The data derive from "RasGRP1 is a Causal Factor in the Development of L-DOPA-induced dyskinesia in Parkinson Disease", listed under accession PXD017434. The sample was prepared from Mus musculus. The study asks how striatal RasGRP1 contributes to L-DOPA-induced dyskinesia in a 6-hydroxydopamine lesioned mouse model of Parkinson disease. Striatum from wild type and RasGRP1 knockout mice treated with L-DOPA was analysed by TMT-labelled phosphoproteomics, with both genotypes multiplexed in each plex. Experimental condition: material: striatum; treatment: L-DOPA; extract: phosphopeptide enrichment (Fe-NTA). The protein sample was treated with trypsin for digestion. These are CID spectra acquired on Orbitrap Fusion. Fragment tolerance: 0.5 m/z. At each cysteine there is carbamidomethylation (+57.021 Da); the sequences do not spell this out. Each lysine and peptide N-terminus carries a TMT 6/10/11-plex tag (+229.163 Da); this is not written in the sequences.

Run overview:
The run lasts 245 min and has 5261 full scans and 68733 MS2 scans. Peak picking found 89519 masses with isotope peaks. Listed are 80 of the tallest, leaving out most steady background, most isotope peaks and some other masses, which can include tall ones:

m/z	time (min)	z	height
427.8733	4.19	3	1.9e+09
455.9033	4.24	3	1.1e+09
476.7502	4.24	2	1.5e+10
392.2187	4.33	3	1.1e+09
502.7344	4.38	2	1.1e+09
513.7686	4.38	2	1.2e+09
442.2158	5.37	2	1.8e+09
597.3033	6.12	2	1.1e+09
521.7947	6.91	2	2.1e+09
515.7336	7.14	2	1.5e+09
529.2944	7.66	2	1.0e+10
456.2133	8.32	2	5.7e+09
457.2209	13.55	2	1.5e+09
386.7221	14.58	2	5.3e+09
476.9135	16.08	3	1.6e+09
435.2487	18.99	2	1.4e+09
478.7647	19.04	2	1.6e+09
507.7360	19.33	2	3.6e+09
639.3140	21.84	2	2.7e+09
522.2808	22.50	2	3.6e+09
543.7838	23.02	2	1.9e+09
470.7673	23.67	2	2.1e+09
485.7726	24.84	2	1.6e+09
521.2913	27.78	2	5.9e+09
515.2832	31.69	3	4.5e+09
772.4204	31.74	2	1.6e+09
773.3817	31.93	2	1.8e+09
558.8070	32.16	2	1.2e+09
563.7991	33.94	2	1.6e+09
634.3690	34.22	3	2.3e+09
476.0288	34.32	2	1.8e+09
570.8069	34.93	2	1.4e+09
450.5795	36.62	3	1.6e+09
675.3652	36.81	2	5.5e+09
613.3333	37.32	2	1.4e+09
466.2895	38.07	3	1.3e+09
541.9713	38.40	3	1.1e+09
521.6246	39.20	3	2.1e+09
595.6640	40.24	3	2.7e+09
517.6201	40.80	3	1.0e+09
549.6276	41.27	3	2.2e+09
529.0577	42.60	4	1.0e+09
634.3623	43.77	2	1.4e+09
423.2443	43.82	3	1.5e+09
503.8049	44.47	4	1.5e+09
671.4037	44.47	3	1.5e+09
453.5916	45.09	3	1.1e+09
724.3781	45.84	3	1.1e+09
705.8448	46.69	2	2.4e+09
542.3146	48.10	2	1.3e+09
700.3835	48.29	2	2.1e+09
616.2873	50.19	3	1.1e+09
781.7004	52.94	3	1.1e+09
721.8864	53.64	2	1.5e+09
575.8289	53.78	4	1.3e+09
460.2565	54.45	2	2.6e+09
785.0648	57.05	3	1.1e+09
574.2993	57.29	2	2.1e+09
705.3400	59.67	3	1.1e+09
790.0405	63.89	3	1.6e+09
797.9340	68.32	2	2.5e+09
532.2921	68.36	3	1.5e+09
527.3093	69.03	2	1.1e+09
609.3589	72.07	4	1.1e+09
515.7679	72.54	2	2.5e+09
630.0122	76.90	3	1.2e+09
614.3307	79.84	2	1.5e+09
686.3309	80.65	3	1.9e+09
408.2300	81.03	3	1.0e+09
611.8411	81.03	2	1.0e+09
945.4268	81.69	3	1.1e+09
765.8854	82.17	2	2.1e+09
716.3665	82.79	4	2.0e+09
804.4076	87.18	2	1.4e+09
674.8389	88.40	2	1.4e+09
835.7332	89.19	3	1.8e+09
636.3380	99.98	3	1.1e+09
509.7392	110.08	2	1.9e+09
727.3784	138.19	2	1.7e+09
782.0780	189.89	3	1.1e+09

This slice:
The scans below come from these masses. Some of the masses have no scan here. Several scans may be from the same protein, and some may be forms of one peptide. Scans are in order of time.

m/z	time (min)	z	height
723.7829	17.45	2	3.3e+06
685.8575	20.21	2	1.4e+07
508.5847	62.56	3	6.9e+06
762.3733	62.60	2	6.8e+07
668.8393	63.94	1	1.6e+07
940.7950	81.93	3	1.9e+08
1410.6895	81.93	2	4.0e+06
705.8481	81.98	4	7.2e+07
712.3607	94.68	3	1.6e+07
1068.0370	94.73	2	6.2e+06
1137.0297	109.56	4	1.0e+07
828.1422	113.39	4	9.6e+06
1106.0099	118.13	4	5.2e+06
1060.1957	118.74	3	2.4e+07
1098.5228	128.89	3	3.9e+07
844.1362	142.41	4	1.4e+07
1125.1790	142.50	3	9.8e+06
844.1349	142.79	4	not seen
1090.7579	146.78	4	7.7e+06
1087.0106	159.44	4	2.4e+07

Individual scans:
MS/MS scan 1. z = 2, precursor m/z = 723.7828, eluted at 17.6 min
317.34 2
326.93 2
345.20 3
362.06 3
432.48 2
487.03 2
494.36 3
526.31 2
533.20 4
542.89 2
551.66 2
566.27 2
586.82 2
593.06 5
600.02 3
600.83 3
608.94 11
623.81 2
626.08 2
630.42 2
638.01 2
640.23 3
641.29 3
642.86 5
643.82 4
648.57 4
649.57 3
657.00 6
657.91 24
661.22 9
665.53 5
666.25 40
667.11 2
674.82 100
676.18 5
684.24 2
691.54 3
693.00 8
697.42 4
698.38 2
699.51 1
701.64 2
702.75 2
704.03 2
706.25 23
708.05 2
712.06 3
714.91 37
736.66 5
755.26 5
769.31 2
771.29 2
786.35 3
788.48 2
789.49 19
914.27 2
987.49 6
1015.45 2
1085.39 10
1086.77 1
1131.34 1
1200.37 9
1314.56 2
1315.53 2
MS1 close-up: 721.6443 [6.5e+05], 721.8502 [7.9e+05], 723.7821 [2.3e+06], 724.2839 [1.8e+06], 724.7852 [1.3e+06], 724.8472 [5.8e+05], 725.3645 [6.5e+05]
Best hit: SDTQQS[+79.9663]EDNN (prob. 99%)
Protein: Ankyrin-2 (Ank2, Q8C8R3)
Ions assigned:
m/z 674.82: precursor-98(2+)
m/z 714.91: precursor-18(2+)
m/z 657.91: y(5)
m/z 789.49: b(5)
m/z 1085.39: b(7)
m/z 1200.37: b(8)
m/z 661.22: b(4)
m/z 987.49: b(7)-98
m/z 533.20: b(3)
m/z 362.06: y(3)
m/z 640.23: y(5)-18
m/z 1314.56: b(9)
m/z 1315.53: b(9) isotope
m/z 771.29: b(5)-18

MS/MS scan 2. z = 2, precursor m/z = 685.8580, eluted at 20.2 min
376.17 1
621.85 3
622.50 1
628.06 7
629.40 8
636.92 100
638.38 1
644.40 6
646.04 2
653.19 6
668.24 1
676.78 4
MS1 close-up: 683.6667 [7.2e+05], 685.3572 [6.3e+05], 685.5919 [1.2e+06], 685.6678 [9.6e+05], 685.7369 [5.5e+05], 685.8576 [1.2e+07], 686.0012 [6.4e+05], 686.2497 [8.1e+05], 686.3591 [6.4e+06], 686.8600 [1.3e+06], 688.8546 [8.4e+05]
Best hit: EESS[+79.9663]PRK (prob. 80%); alternatively EES[+79.9663]SPRK (prob. 10%)
Positional isomers that this scan does not fully resolve.
Protein: Ankyrin-2 (Ank2, Q8C8R3) (or a close relative)
Ions assigned under the best match:
m/z 636.92: precursor-98(2+)
m/z 629.40: y(3)
m/z 644.40: b(4)-98
m/z 676.78: precursor-18(2+)

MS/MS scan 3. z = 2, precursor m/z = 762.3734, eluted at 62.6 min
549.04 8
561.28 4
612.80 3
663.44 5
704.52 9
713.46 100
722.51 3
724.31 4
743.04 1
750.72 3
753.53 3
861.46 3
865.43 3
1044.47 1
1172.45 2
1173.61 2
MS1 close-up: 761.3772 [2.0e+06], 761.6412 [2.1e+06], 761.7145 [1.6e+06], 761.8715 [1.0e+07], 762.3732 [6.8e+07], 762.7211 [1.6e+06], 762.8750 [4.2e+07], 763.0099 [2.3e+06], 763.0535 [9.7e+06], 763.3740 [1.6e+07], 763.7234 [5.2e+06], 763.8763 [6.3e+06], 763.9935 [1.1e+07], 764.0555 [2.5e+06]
Best hit: YVS[+79.9663]SDGTEK (prob. 85%)
Protein: Ankyrin-2 (Ank2, Q8C8R3)
Ions assigned:
m/z 713.46: precursor-98(2+)
m/z 663.44: y(4)
m/z 561.28: b(3)-98
m/z 753.53: precursor-18(2+)
m/z 865.43: y(6)
m/z 861.46: b(5)

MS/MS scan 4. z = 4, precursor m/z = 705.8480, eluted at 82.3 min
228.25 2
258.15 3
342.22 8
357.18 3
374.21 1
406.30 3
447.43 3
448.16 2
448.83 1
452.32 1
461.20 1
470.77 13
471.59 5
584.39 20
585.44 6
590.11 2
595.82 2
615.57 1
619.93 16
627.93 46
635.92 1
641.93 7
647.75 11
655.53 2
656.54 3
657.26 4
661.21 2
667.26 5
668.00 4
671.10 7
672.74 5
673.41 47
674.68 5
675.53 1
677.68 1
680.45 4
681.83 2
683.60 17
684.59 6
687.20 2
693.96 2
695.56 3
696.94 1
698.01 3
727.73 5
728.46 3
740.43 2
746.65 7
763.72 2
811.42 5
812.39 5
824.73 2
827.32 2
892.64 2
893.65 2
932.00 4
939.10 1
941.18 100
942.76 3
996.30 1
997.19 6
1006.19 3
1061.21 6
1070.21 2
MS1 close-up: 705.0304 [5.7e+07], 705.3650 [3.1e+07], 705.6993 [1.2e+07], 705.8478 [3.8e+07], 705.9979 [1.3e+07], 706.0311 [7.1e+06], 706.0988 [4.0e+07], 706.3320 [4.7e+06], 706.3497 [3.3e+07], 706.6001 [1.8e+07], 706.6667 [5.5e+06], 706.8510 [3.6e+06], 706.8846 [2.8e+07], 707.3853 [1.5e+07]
Best hit: GSPIVQEPEEASEPKEESS[+79.9663]PR (prob. 75%); alternatively GSPIVQEPEEASEPKEES[+79.9663]SPR (prob. 20%)
Positional isomers that this scan does not fully resolve.
Protein: Ankyrin-2 (Ank2, Q8C8R3)
Ions assigned under the best match:
m/z 941.18: y(14)(2+)
m/z 627.93: y(14)(3+)
m/z 584.39: b(4)
m/z 683.60: b(5)
m/z 619.93: y(8)(2+)
m/z 470.77: b(7)(2+)
m/z 684.59: b(5) isotope
m/z 585.44: b(4) isotope
m/z 811.42: b(6)
m/z 763.72: y(11)(2+)

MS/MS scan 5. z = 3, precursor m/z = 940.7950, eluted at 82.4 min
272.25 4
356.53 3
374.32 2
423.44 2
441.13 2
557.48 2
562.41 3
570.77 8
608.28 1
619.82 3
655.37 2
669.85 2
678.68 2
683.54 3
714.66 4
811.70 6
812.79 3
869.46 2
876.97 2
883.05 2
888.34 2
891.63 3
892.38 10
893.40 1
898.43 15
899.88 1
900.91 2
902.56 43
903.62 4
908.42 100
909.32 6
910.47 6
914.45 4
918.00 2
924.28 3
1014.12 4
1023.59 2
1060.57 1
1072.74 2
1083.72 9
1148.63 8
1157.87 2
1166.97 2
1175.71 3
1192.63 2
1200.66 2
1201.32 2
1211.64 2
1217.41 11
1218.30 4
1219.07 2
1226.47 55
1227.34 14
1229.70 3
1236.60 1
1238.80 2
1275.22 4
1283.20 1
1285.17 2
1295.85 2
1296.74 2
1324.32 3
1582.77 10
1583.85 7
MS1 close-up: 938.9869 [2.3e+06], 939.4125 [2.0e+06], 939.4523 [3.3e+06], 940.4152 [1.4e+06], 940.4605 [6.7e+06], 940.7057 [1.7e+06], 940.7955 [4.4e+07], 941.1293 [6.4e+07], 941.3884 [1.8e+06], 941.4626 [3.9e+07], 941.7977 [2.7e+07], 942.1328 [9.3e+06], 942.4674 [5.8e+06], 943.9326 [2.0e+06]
Best hit: GSPIVQEPEEASEPKEESS[+79.9663]PR (prob. 85%); alternatively GSPIVQEPEEASEPKEES[+79.9663]SPR (prob. 10%)
Positional isomers that this scan does not fully resolve.
Protein: Ankyrin-2 (Ank2, Q8C8R3)
Ions assigned under the best match:
m/z 908.42: precursor-98(3+)
m/z 1226.47: b(19)-98(2+)
m/z 1582.77: b(13)
m/z 892.38: y(13)(2+) or y(14)-98(2+)
m/z 1083.72: b(16)(2+)
m/z 570.77: y(8)-98(2+)
m/z 1583.85: b(13) isotope
m/z 811.70: b(6)
m/z 272.25: y(2)
m/z 714.66: y(11)-98(2+)
m/z 619.82: y(8)(2+)
m/z 812.79: b(6) isotope
m/z 683.54: b(5)
m/z 557.48: y(5)-98
m/z 374.32: b(2)
m/z 1238.80: y(8)
m/z 655.37: y(5)

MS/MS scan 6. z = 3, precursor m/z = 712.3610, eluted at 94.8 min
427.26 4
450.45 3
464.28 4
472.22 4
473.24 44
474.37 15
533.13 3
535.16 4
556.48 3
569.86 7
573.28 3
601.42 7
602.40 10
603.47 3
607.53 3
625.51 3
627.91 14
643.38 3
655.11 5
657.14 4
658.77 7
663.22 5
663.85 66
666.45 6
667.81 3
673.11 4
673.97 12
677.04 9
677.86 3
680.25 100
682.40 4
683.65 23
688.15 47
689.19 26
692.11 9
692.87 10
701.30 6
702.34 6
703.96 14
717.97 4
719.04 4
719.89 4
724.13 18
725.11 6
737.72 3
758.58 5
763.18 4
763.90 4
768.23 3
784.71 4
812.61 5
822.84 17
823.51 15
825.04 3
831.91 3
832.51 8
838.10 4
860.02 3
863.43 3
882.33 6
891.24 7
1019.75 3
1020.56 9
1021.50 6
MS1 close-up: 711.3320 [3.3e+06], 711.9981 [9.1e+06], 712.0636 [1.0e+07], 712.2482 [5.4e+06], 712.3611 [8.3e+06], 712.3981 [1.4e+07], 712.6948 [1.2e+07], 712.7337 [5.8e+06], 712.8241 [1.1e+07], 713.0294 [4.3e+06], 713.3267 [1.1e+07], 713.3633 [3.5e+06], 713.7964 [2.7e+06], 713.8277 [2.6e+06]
Best hit: GS[+79.9663]PIVQEPEEASEPK (prob. 95%)
Protein: Ankyrin-2 (Ank2, Q8C8R3)
Ions assigned:
m/z 688.15: b(10)(2+)
m/z 473.24: y(2)
m/z 724.13: b(11)(2+)
m/z 822.84: b(13)-18(2+)
m/z 474.37: y(2) isotope
m/z 602.40: y(3)
m/z 1020.56: b(7)
m/z 891.24: b(6)
m/z 1021.50: b(7) isotope
m/z 763.18: b(5)
m/z 603.47: y(3) isotope

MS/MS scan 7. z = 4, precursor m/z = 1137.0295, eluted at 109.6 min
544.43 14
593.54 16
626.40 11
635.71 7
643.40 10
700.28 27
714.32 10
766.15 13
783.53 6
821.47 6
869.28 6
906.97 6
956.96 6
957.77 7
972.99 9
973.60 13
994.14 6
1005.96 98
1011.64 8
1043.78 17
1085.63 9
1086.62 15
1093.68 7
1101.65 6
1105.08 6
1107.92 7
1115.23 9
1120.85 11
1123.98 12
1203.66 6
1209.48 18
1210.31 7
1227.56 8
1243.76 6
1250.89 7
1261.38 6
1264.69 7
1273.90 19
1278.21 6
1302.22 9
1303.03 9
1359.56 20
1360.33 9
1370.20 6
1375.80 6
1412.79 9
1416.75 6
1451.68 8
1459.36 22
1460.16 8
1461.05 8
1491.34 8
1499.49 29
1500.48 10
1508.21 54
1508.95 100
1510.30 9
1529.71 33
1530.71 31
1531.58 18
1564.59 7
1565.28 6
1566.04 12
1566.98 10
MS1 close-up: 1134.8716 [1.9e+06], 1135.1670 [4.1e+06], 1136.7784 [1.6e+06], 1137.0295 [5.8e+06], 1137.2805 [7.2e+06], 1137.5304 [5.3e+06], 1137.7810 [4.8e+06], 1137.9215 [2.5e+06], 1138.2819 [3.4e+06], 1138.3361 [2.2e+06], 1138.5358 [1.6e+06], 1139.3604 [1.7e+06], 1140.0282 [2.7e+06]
Best hit: QADVADQQTTELPAEN[+0.9840]GETENQSPASEEEKEAKS[+79.9663]D isolated at M+1 (prob. 75%); alternatively QADVADQQTTELPAENGETEN[+0.9840]QSPASEEEKEAKS[+79.9663]D isolated at M+1 (prob. 10%)
Protein: Non-histone chromosomal protein HMG-14 (Hmgn1, P18608)
Ions assigned under the best match:
m/z 1005.96: y(23)(3+)
m/z 1508.21: y(23)(2+)
m/z 1529.71: b(12)
m/z 1530.71: b(12) isotope
m/z 1459.36: y(23)-98(2+) or y(22)(2+)
m/z 1359.56: y(20)(2+)
m/z 1273.90: y(18)(2+)
m/z 1209.48: y(17)(2+)
m/z 1043.78: y(24)(3+)
m/z 1086.62: y(25)(3+)
m/z 544.43: b(3)
m/z 626.40: b(4)-17
m/z 714.32: b(5)
m/z 643.40: b(4)
m/z 1085.63: b(8)
m/z 1302.22: y(19)(2+)
m/z 1115.23: b(19)(2+)
m/z 972.99: y(13)(2+)
m/z 1227.56: b(21)-18(2+)
m/z 1264.69: y(18)-18(2+)
m/z 1564.59: y(24)(2+)
m/z 1416.75: b(11)
m/z 906.97: y(20)(3+)
m/z 1375.80: y(8)-98

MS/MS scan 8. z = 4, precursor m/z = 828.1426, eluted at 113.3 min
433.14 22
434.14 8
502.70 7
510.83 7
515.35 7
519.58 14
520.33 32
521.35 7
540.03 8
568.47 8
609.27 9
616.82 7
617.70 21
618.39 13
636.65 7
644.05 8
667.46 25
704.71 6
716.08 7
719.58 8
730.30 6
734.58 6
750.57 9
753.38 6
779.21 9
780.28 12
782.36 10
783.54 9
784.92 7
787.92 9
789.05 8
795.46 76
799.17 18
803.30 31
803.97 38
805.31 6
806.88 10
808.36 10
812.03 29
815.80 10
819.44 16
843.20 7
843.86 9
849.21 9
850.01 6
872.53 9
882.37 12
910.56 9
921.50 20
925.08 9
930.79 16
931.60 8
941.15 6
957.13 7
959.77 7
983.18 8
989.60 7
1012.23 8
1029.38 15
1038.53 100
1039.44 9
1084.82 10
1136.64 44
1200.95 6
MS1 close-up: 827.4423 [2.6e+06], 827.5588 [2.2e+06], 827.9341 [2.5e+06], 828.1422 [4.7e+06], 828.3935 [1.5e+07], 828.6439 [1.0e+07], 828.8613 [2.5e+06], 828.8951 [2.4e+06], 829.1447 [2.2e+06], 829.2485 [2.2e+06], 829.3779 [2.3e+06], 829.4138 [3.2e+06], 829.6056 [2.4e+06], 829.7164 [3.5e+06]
Best hit: TEGDSPAAALS[+79.9663]PQM[+15.9949]HQEPVQQDFSGK (prob. 98%)
Protein: Ankyrin-2 (Ank2, Q8C8R3)
Ions assigned:
m/z 1038.53: y(7)
m/z 1136.64: b(19)(2+)
m/z 803.97: precursor-98(4+)
m/z 520.33: y(3)
m/z 667.46: y(4)
m/z 433.14: y(2)
m/z 1029.38: b(9)
m/z 1084.82: y(16)(2+)
m/z 782.36: y(5)
m/z 925.08: b(16)-98(2+)
m/z 1039.44: y(7) isotope
m/z 910.56: y(6)
m/z 434.14: y(2) isotope
m/z 521.35: y(3) isotope
m/z 989.60: b(17)-98(2+)

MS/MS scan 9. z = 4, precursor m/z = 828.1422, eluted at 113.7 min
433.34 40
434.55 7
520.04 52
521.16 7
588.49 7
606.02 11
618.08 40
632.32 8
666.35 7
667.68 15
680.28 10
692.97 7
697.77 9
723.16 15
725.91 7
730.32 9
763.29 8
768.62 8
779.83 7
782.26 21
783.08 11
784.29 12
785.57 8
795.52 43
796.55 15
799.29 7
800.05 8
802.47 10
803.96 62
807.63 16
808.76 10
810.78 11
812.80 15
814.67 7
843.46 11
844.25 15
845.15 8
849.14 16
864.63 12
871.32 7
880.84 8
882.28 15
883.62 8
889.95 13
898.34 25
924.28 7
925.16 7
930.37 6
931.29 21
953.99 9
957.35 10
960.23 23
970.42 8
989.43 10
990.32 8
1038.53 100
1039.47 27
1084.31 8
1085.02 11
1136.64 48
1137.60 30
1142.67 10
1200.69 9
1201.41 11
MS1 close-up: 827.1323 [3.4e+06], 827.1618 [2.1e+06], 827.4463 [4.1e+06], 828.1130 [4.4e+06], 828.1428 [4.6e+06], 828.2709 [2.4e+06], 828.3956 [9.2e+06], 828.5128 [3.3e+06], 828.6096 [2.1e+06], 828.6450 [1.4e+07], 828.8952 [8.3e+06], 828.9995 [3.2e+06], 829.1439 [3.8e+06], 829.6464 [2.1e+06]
The same precursor as scan 8 and at about the same time. Shared peaks include that scan's b(19)(2+), y(2), y(5) and y(7).
Best hit: TEGDSPAAALS[+79.9663]PQM[+15.9949]HQEPVQQDFSGK (prob. 60%); alternatively TEGDS[+79.9663]PAAALSPQM[+15.9949]HQEPVQQDFSGK (prob. 40%)
Positional isomers that this scan does not fully resolve.
Protein: Ankyrin-2 (Ank2, Q8C8R3)
Ions assigned under the best match:
m/z 1038.53: y(7)
m/z 803.96: precursor-98(4+)
m/z 520.04: y(7)(2+) or y(3)
m/z 1136.64: b(19)(2+)
m/z 618.08: y(9)(2+)
m/z 433.34: y(2)
m/z 1039.47: y(7) isotope
m/z 782.26: y(5)
m/z 864.63: y(21)(3+)
m/z 783.08: y(5) isotope
m/z 1142.67: b(10)
m/z 989.43: b(17)-98(2+)
m/z 1200.69: b(20)(2+)
m/z 632.32: b(4)
m/z 930.37: a(8)

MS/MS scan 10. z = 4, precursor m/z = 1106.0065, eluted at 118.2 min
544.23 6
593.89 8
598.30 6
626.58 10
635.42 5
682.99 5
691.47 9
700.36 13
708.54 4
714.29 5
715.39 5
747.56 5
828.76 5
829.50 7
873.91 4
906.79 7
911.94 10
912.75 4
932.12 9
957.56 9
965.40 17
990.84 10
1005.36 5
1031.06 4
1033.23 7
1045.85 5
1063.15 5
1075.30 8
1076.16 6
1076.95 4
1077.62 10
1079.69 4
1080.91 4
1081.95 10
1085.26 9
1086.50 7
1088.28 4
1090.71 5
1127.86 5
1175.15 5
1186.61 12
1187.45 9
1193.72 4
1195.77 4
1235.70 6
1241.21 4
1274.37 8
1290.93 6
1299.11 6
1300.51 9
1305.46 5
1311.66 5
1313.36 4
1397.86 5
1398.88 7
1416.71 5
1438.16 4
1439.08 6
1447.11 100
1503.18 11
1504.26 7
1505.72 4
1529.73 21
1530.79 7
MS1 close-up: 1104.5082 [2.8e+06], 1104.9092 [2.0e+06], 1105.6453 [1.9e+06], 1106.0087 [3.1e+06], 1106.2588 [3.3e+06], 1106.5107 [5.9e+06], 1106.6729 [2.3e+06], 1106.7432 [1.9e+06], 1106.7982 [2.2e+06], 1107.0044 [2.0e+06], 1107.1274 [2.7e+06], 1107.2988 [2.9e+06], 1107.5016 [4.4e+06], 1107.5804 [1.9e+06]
Best hit: QADVADQQTTELPAENGETENQS[+79.9663]PAS[+79.9663]EEEKEAK (prob. 80%); alternatively QADVADQQTTELPAENGET[+79.9663]ENQS[+79.9663]PASEEEKEAK (prob. 10%)
Positional isomers that this scan does not fully resolve.
Protein: Non-histone chromosomal protein HMG-14 (Hmgn1, P18608)
Ions assigned under the best match:
m/z 1447.11: y(21)(2+)
m/z 1529.73: b(12)
m/z 1186.61: b(9)
m/z 1503.18: y(22)(2+)
m/z 911.94: y(11)(2+)
m/z 1081.95: precursor-98(4+)
m/z 1300.51: b(22)(2+)
m/z 1187.45: b(9) isotope
m/z 957.56: b(7)
m/z 829.50: b(6)
m/z 1530.79: b(12) isotope
m/z 544.23: b(3)
m/z 1416.71: b(11)
m/z 714.29: b(5)
m/z 1241.21: y(17)(2+)

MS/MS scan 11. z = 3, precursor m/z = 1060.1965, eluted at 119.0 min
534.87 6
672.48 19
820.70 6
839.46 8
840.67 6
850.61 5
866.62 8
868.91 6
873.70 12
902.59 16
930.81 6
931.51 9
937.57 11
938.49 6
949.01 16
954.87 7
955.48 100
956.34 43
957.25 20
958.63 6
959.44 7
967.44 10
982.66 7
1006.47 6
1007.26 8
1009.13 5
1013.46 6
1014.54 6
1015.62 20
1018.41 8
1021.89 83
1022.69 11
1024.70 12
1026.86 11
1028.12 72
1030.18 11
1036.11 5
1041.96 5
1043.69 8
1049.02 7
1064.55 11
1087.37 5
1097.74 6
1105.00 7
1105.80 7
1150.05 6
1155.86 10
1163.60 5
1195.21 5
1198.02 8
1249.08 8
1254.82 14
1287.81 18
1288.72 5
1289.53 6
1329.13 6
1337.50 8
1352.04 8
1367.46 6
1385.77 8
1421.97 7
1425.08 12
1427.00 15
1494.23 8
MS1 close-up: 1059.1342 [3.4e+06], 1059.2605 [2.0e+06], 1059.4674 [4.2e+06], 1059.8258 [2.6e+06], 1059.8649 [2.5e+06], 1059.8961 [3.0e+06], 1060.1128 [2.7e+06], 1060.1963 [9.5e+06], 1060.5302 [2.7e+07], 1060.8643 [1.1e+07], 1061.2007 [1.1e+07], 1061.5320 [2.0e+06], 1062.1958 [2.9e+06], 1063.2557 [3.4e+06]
Best hit: TPEDISTPPEGTKPCLQT[+79.9663]PVTSER (prob. 35%); alternatively TPEDISTPPEGTKPCLQTPVTS[+79.9663]ER (prob. 20%); alternatively TPEDISTPPEGTKPCLQTPVT[+79.9663]SER (prob. 10%); alternatively TPEDIST[+79.9663]PPEGTKPCLQTPVTSER (prob. 10%)
Positional isomers that this scan does not fully resolve.
Protein: Ankyrin-2 (Ank2, Q8C8R3), if the peptide is right
Ions assigned under the best match:
m/z 955.48: b(14)(2+) or b(7)-18
m/z 672.48: b(4)
m/z 1425.08: y(23)(2+)
m/z 1155.86: b(17)(2+)
m/z 1198.02: y(19)(2+)
m/z 1105.00: y(18)-98(2+)

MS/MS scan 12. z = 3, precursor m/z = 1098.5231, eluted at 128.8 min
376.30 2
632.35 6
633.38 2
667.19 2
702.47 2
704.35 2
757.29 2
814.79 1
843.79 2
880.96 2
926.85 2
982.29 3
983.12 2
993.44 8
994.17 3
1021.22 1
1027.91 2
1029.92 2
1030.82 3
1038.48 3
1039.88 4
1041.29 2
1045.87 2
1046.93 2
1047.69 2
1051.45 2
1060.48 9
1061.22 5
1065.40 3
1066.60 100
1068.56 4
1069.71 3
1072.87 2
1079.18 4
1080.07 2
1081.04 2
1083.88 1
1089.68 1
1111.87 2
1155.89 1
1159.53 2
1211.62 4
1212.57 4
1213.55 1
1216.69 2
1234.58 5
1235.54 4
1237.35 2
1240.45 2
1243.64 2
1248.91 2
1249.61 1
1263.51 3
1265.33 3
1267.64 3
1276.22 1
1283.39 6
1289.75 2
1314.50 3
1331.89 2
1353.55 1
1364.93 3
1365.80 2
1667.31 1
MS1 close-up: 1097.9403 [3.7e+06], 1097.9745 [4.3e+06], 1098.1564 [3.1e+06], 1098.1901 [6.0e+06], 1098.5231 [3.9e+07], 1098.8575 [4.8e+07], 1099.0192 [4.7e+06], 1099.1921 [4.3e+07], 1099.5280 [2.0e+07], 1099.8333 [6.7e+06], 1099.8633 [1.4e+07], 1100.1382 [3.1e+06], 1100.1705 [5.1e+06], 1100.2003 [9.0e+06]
Best hit: TEGDSPAAALS[+79.9663]PQMHQEPVQQDFSGK (prob. 80%); alternatively TEGDS[+79.9663]PAAALSPQMHQEPVQQDFSGK (prob. 10%)
Positional isomers that this scan does not fully resolve.
Protein: Ankyrin-2 (Ank2, Q8C8R3)
Ions assigned under the best match:
m/z 993.44: y(15)(2+)
m/z 632.35: b(4)
m/z 1234.58: y(9)
m/z 1235.54: y(9) isotope
m/z 1211.62: b(11)-98
m/z 1079.18: b(18)(2+)
m/z 1265.33: b(22)-98(2+)
m/z 1038.48: y(7)
m/z 1216.69: y(9)-18
m/z 633.38: b(4) isotope

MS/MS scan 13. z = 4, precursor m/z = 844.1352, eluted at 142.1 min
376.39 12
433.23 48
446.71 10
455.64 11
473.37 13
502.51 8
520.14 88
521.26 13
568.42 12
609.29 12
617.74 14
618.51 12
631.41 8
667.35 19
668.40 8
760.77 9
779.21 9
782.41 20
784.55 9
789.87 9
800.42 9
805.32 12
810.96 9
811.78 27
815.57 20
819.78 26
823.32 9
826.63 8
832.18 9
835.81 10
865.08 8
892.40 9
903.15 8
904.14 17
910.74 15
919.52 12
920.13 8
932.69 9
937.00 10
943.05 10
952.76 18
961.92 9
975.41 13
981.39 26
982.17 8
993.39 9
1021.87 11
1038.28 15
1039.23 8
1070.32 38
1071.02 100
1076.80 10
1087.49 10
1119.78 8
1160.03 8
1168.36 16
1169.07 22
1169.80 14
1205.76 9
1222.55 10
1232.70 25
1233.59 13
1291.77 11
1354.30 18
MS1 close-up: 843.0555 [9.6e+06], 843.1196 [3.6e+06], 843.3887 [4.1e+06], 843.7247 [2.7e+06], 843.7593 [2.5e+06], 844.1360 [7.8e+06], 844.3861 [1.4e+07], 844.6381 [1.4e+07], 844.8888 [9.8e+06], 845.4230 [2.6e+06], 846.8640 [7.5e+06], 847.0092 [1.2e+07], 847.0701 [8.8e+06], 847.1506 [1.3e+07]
Against scan 8, this peptide measures about 63.97 Da heavier. Recurring here: scan 8's y(2), y(3), y(4) and y(5).
Best hit: TEGDS[+79.9663]PAAALS[+79.9663]PQMHQEPVQQDFSGK (prob. 85%); alternatively T[+79.9663]EGDSPAAALS[+79.9663]PQMHQEPVQQDFSGK (prob. 10%)
Positional isomers that this scan does not fully resolve.
Protein: Ankyrin-2 (Ank2, Q8C8R3)
Ions assigned under the best match:
m/z 520.14: y(3)
m/z 433.23: y(2)
m/z 1070.32: b(17)(2+)
m/z 819.78: precursor-98(4+)
m/z 1232.70: b(20)(2+)
m/z 782.41: y(5)
m/z 667.35: y(4)
m/z 1354.30: b(22)(2+)
m/z 1168.36: b(19)(2+) or y(18)(2+)
m/z 1038.28: b(8)
m/z 521.26: y(3) isotope
m/z 376.39: y(1)
m/z 1076.80: y(16)(2+)
m/z 1222.55: b(10)
m/z 892.40: y(6)-18
m/z 993.39: y(15)(2+)
m/z 1119.78: b(19)-98(2+) or y(18)-98(2+)
m/z 668.40: y(4) isotope
m/z 1039.23: b(8) isotope

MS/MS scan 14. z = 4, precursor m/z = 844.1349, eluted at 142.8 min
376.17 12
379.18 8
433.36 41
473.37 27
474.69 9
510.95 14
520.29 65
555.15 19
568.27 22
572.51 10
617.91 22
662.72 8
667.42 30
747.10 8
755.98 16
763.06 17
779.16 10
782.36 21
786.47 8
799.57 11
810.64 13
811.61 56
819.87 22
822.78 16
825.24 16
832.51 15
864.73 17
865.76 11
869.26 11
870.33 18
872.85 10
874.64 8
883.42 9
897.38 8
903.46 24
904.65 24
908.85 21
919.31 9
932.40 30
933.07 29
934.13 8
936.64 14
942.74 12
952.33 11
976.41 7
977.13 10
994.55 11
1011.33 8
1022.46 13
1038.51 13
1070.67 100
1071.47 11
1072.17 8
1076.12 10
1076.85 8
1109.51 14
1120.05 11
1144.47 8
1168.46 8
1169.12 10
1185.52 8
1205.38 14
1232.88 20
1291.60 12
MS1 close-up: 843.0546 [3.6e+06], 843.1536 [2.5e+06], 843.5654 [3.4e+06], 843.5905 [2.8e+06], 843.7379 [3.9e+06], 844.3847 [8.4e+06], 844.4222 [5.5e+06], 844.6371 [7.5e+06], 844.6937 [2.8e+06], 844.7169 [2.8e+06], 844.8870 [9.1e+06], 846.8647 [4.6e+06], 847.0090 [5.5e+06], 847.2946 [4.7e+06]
Same precursor as scan 13. Recurring here: scan 13's b(17)(2+), b(20)(2+), y(1), y(2), y(3), y(4), y(5) and y(16)(2+).
Best hit: TEGDS[+79.9663]PAAALS[+79.9663]PQMHQEPVQQDFSGK (prob. 90%); alternatively T[+79.9663]EGDSPAAALS[+79.9663]PQMHQEPVQQDFSGK (prob. 10%)
Positional isomers that this scan does not fully resolve.
Protein: Ankyrin-2 (Ank2, Q8C8R3)
Ions assigned under the best match:
m/z 1070.67: b(17)(2+)
m/z 520.29: y(3)
m/z 433.36: y(2)
m/z 667.42: y(4)
m/z 933.07: b(15)-18(2+)
m/z 617.91: y(9)(2+)
m/z 819.87: precursor-98(4+)
m/z 782.36: y(5)
m/z 1232.88: b(20)(2+)
m/z 1109.51: b(9)
m/z 1038.51: y(7)
m/z 376.17: y(1)
m/z 1291.60: b(11)-98
m/z 1076.85: y(16)(2+)

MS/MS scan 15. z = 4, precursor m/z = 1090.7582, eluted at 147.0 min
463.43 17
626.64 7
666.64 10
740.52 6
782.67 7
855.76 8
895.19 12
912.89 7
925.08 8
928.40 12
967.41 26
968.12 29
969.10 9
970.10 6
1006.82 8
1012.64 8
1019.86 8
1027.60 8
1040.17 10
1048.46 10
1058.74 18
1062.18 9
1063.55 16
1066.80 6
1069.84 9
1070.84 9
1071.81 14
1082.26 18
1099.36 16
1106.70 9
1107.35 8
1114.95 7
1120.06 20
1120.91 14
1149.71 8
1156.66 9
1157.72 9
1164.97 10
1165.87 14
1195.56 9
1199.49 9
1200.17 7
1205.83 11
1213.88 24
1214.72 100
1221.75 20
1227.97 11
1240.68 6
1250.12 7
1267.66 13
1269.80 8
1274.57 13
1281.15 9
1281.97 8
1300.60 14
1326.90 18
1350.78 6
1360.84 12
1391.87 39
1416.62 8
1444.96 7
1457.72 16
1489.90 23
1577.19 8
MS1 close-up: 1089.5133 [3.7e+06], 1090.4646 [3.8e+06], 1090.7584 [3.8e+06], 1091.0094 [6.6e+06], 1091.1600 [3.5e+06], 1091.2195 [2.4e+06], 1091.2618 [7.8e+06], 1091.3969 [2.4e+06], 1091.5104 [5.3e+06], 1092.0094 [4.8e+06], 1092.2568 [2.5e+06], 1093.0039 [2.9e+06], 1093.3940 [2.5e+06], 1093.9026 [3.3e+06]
Best hit: YVSSDGTEKEEVT[+79.9663]M[+15.9949]QGMPQEPVNIEDGDNYSK (prob. 85%); alternatively YVSSDGTEKEEVT[+79.9663]MQGM[+15.9949]PQEPVNIEDGDNYSK (prob. 5%)
Positional isomers that this scan does not fully resolve.
Protein: Ankyrin-2 (Ank2, Q8C8R3)
Ions assigned under the best match:
m/z 1213.88: b(18)-98(2+) or b(17)(2+)
m/z 1120.06: b(15)(2+)
m/z 1326.90: b(19)(2+)
m/z 463.43: y(2)
m/z 1164.97: b(17)-98(2+)
m/z 1199.49: y(19)(2+)
m/z 1156.66: y(8)
m/z 1269.80: y(9)
m/z 1027.60: y(7)
m/z 1006.82: b(14)-98(2+)
m/z 740.52: y(4)
m/z 1240.68: y(20)-98(2+)

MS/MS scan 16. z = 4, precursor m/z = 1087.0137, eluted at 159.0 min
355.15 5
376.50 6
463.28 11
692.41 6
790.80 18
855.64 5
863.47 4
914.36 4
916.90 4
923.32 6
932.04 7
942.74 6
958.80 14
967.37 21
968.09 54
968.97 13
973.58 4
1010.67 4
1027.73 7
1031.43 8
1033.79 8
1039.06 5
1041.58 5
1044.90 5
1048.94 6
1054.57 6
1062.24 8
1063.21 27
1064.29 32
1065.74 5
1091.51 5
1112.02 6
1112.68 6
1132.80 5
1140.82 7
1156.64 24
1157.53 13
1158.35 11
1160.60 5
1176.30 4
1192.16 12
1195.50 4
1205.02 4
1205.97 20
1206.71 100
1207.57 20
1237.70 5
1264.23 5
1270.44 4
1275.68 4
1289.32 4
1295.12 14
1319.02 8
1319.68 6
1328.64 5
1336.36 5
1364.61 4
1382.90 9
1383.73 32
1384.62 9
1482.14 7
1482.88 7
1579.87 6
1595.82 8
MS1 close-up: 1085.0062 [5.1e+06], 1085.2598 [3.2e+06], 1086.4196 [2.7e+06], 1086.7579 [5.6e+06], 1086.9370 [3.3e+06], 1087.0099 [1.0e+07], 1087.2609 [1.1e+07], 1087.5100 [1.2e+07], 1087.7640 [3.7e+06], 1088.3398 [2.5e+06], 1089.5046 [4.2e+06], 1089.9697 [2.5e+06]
Best hit: YVS[+79.9663]SDGTEKEEVTMQGMPQEPVNIEDGDNYSK isolated at M+1 (prob. 25%); alternatively YVSS[+79.9663]DGTEKEEVTMQGMPQEPVNIEDGDNYSK isolated at M+1 (prob. 25%); alternatively YVSSDGT[+79.9663]EKEEVTMQGMPQEPVNIEDGDNYSK isolated at M+1 (prob. 15%); alternatively YVSSDGTEKEEVT[+79.9663]MQGMPQEPVNIEDGDNYSK isolated at M+1 (prob. 15%)
Positional isomers that this scan does not fully resolve.
Protein: Ankyrin-2 (Ank2, Q8C8R3)
Ions assigned under the best match:
m/z 1383.73: y(10)
m/z 1063.21: b(15)-98(2+)
m/z 1156.64: y(8)
m/z 967.37: y(15)(2+)
m/z 1205.97: b(18)-98(2+) or b(17)(2+)
m/z 790.80: y(12)(2+)
m/z 1157.53: y(8) isotope
m/z 463.28: y(2)
m/z 1384.62: y(10) isotope
m/z 1382.90: b(21)-98(2+)
m/z 1319.02: b(19)(2+)
m/z 932.04: b(12)(2+)
m/z 1027.73: y(7)
m/z 1482.88: y(11)
m/z 1140.82: b(16)(2+)
m/z 376.50: y(1)
m/z 692.41: y(10)(2+)
m/z 1579.87: y(12)
m/z 855.64: y(5)
m/z 1091.51: b(16)-98(2+)

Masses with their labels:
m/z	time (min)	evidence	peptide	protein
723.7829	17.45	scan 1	SDTQQS[+79.9663]EDNN	Ank2
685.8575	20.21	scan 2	EESS[+79.9663]PRK (site uncertain)	Ank2 (or a close relative)
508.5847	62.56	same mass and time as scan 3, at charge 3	YVS[+79.9663]SDGTEK	Ank2
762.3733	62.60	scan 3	YVS[+79.9663]SDGTEK	Ank2
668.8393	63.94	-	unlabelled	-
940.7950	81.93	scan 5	GSPIVQEPEEASEPKEESS[+79.9663]PR (site uncertain)	Ank2
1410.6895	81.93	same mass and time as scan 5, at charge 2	GSPIVQEPEEASEPKEESS[+79.9663]PR (site uncertain)	Ank2
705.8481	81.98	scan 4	GSPIVQEPEEASEPKEESS[+79.9663]PR (site uncertain)	Ank2
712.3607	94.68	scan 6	GS[+79.9663]PIVQEPEEASEPK	Ank2
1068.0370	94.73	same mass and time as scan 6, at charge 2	GS[+79.9663]PIVQEPEEASEPK	Ank2
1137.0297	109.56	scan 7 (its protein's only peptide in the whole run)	QADVADQQTTELPAEN[+0.9840]GETENQSPASEEEKEAKS[+79.9663]D isolated at M+1 (uncertain)	Hmgn1 (rests on one peptide)
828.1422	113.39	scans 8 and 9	TEGDSPAAALS[+79.9663]PQM[+15.9949]HQEPVQQDFSGK	Ank2
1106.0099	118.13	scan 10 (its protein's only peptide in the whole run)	QADVADQQTTELPAENGETENQS[+79.9663]PAS[+79.9663]EEEKEAK (site uncertain)	Hmgn1 (rests on one peptide)
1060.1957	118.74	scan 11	TPEDISTPPEGTKPCLQT[+79.9663]PVTSER (only a guess)	Ank2, if the peptide is right
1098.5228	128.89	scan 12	TEGDSPAAALS[+79.9663]PQMHQEPVQQDFSGK (site uncertain)	Ank2
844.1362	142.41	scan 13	TEGDS[+79.9663]PAAALS[+79.9663]PQMHQEPVQQDFSGK (site uncertain)	Ank2
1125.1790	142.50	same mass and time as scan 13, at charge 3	TEGDS[+79.9663]PAAALS[+79.9663]PQMHQEPVQQDFSGK (site uncertain)	Ank2
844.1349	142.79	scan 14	TEGDS[+79.9663]PAAALS[+79.9663]PQMHQEPVQQDFSGK (site uncertain)	Ank2
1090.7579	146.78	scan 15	YVSSDGTEKEEVT[+79.9663]M[+15.9949]QGMPQEPVNIEDGDNYSK (site uncertain)	Ank2
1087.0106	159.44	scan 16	YVS[+79.9663]SDGTEKEEVTMQGMPQEPVNIEDGDNYSK isolated at M+1 (site uncertain)	Ank2

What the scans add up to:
- Scans 1, 2, 3, 4, 5, 6, 8, 9, 12, 13, 14, 15 and 16: 7 peptides of Ankyrin-2 (Ank2, Q8C8R3). These scans cover residues 3682-3707, 3763-3784, 3848-3879 and 3888-3897 of its 3898 residues. 1 of the peptides could also come from a close relative. Scan 11 may belong here too.
- Scans 7 and 10: 2 peptides of Non-histone chromosomal protein HMG-14 (Hmgn1, P18608). These scans cover residues 62-96 of its 96 residues.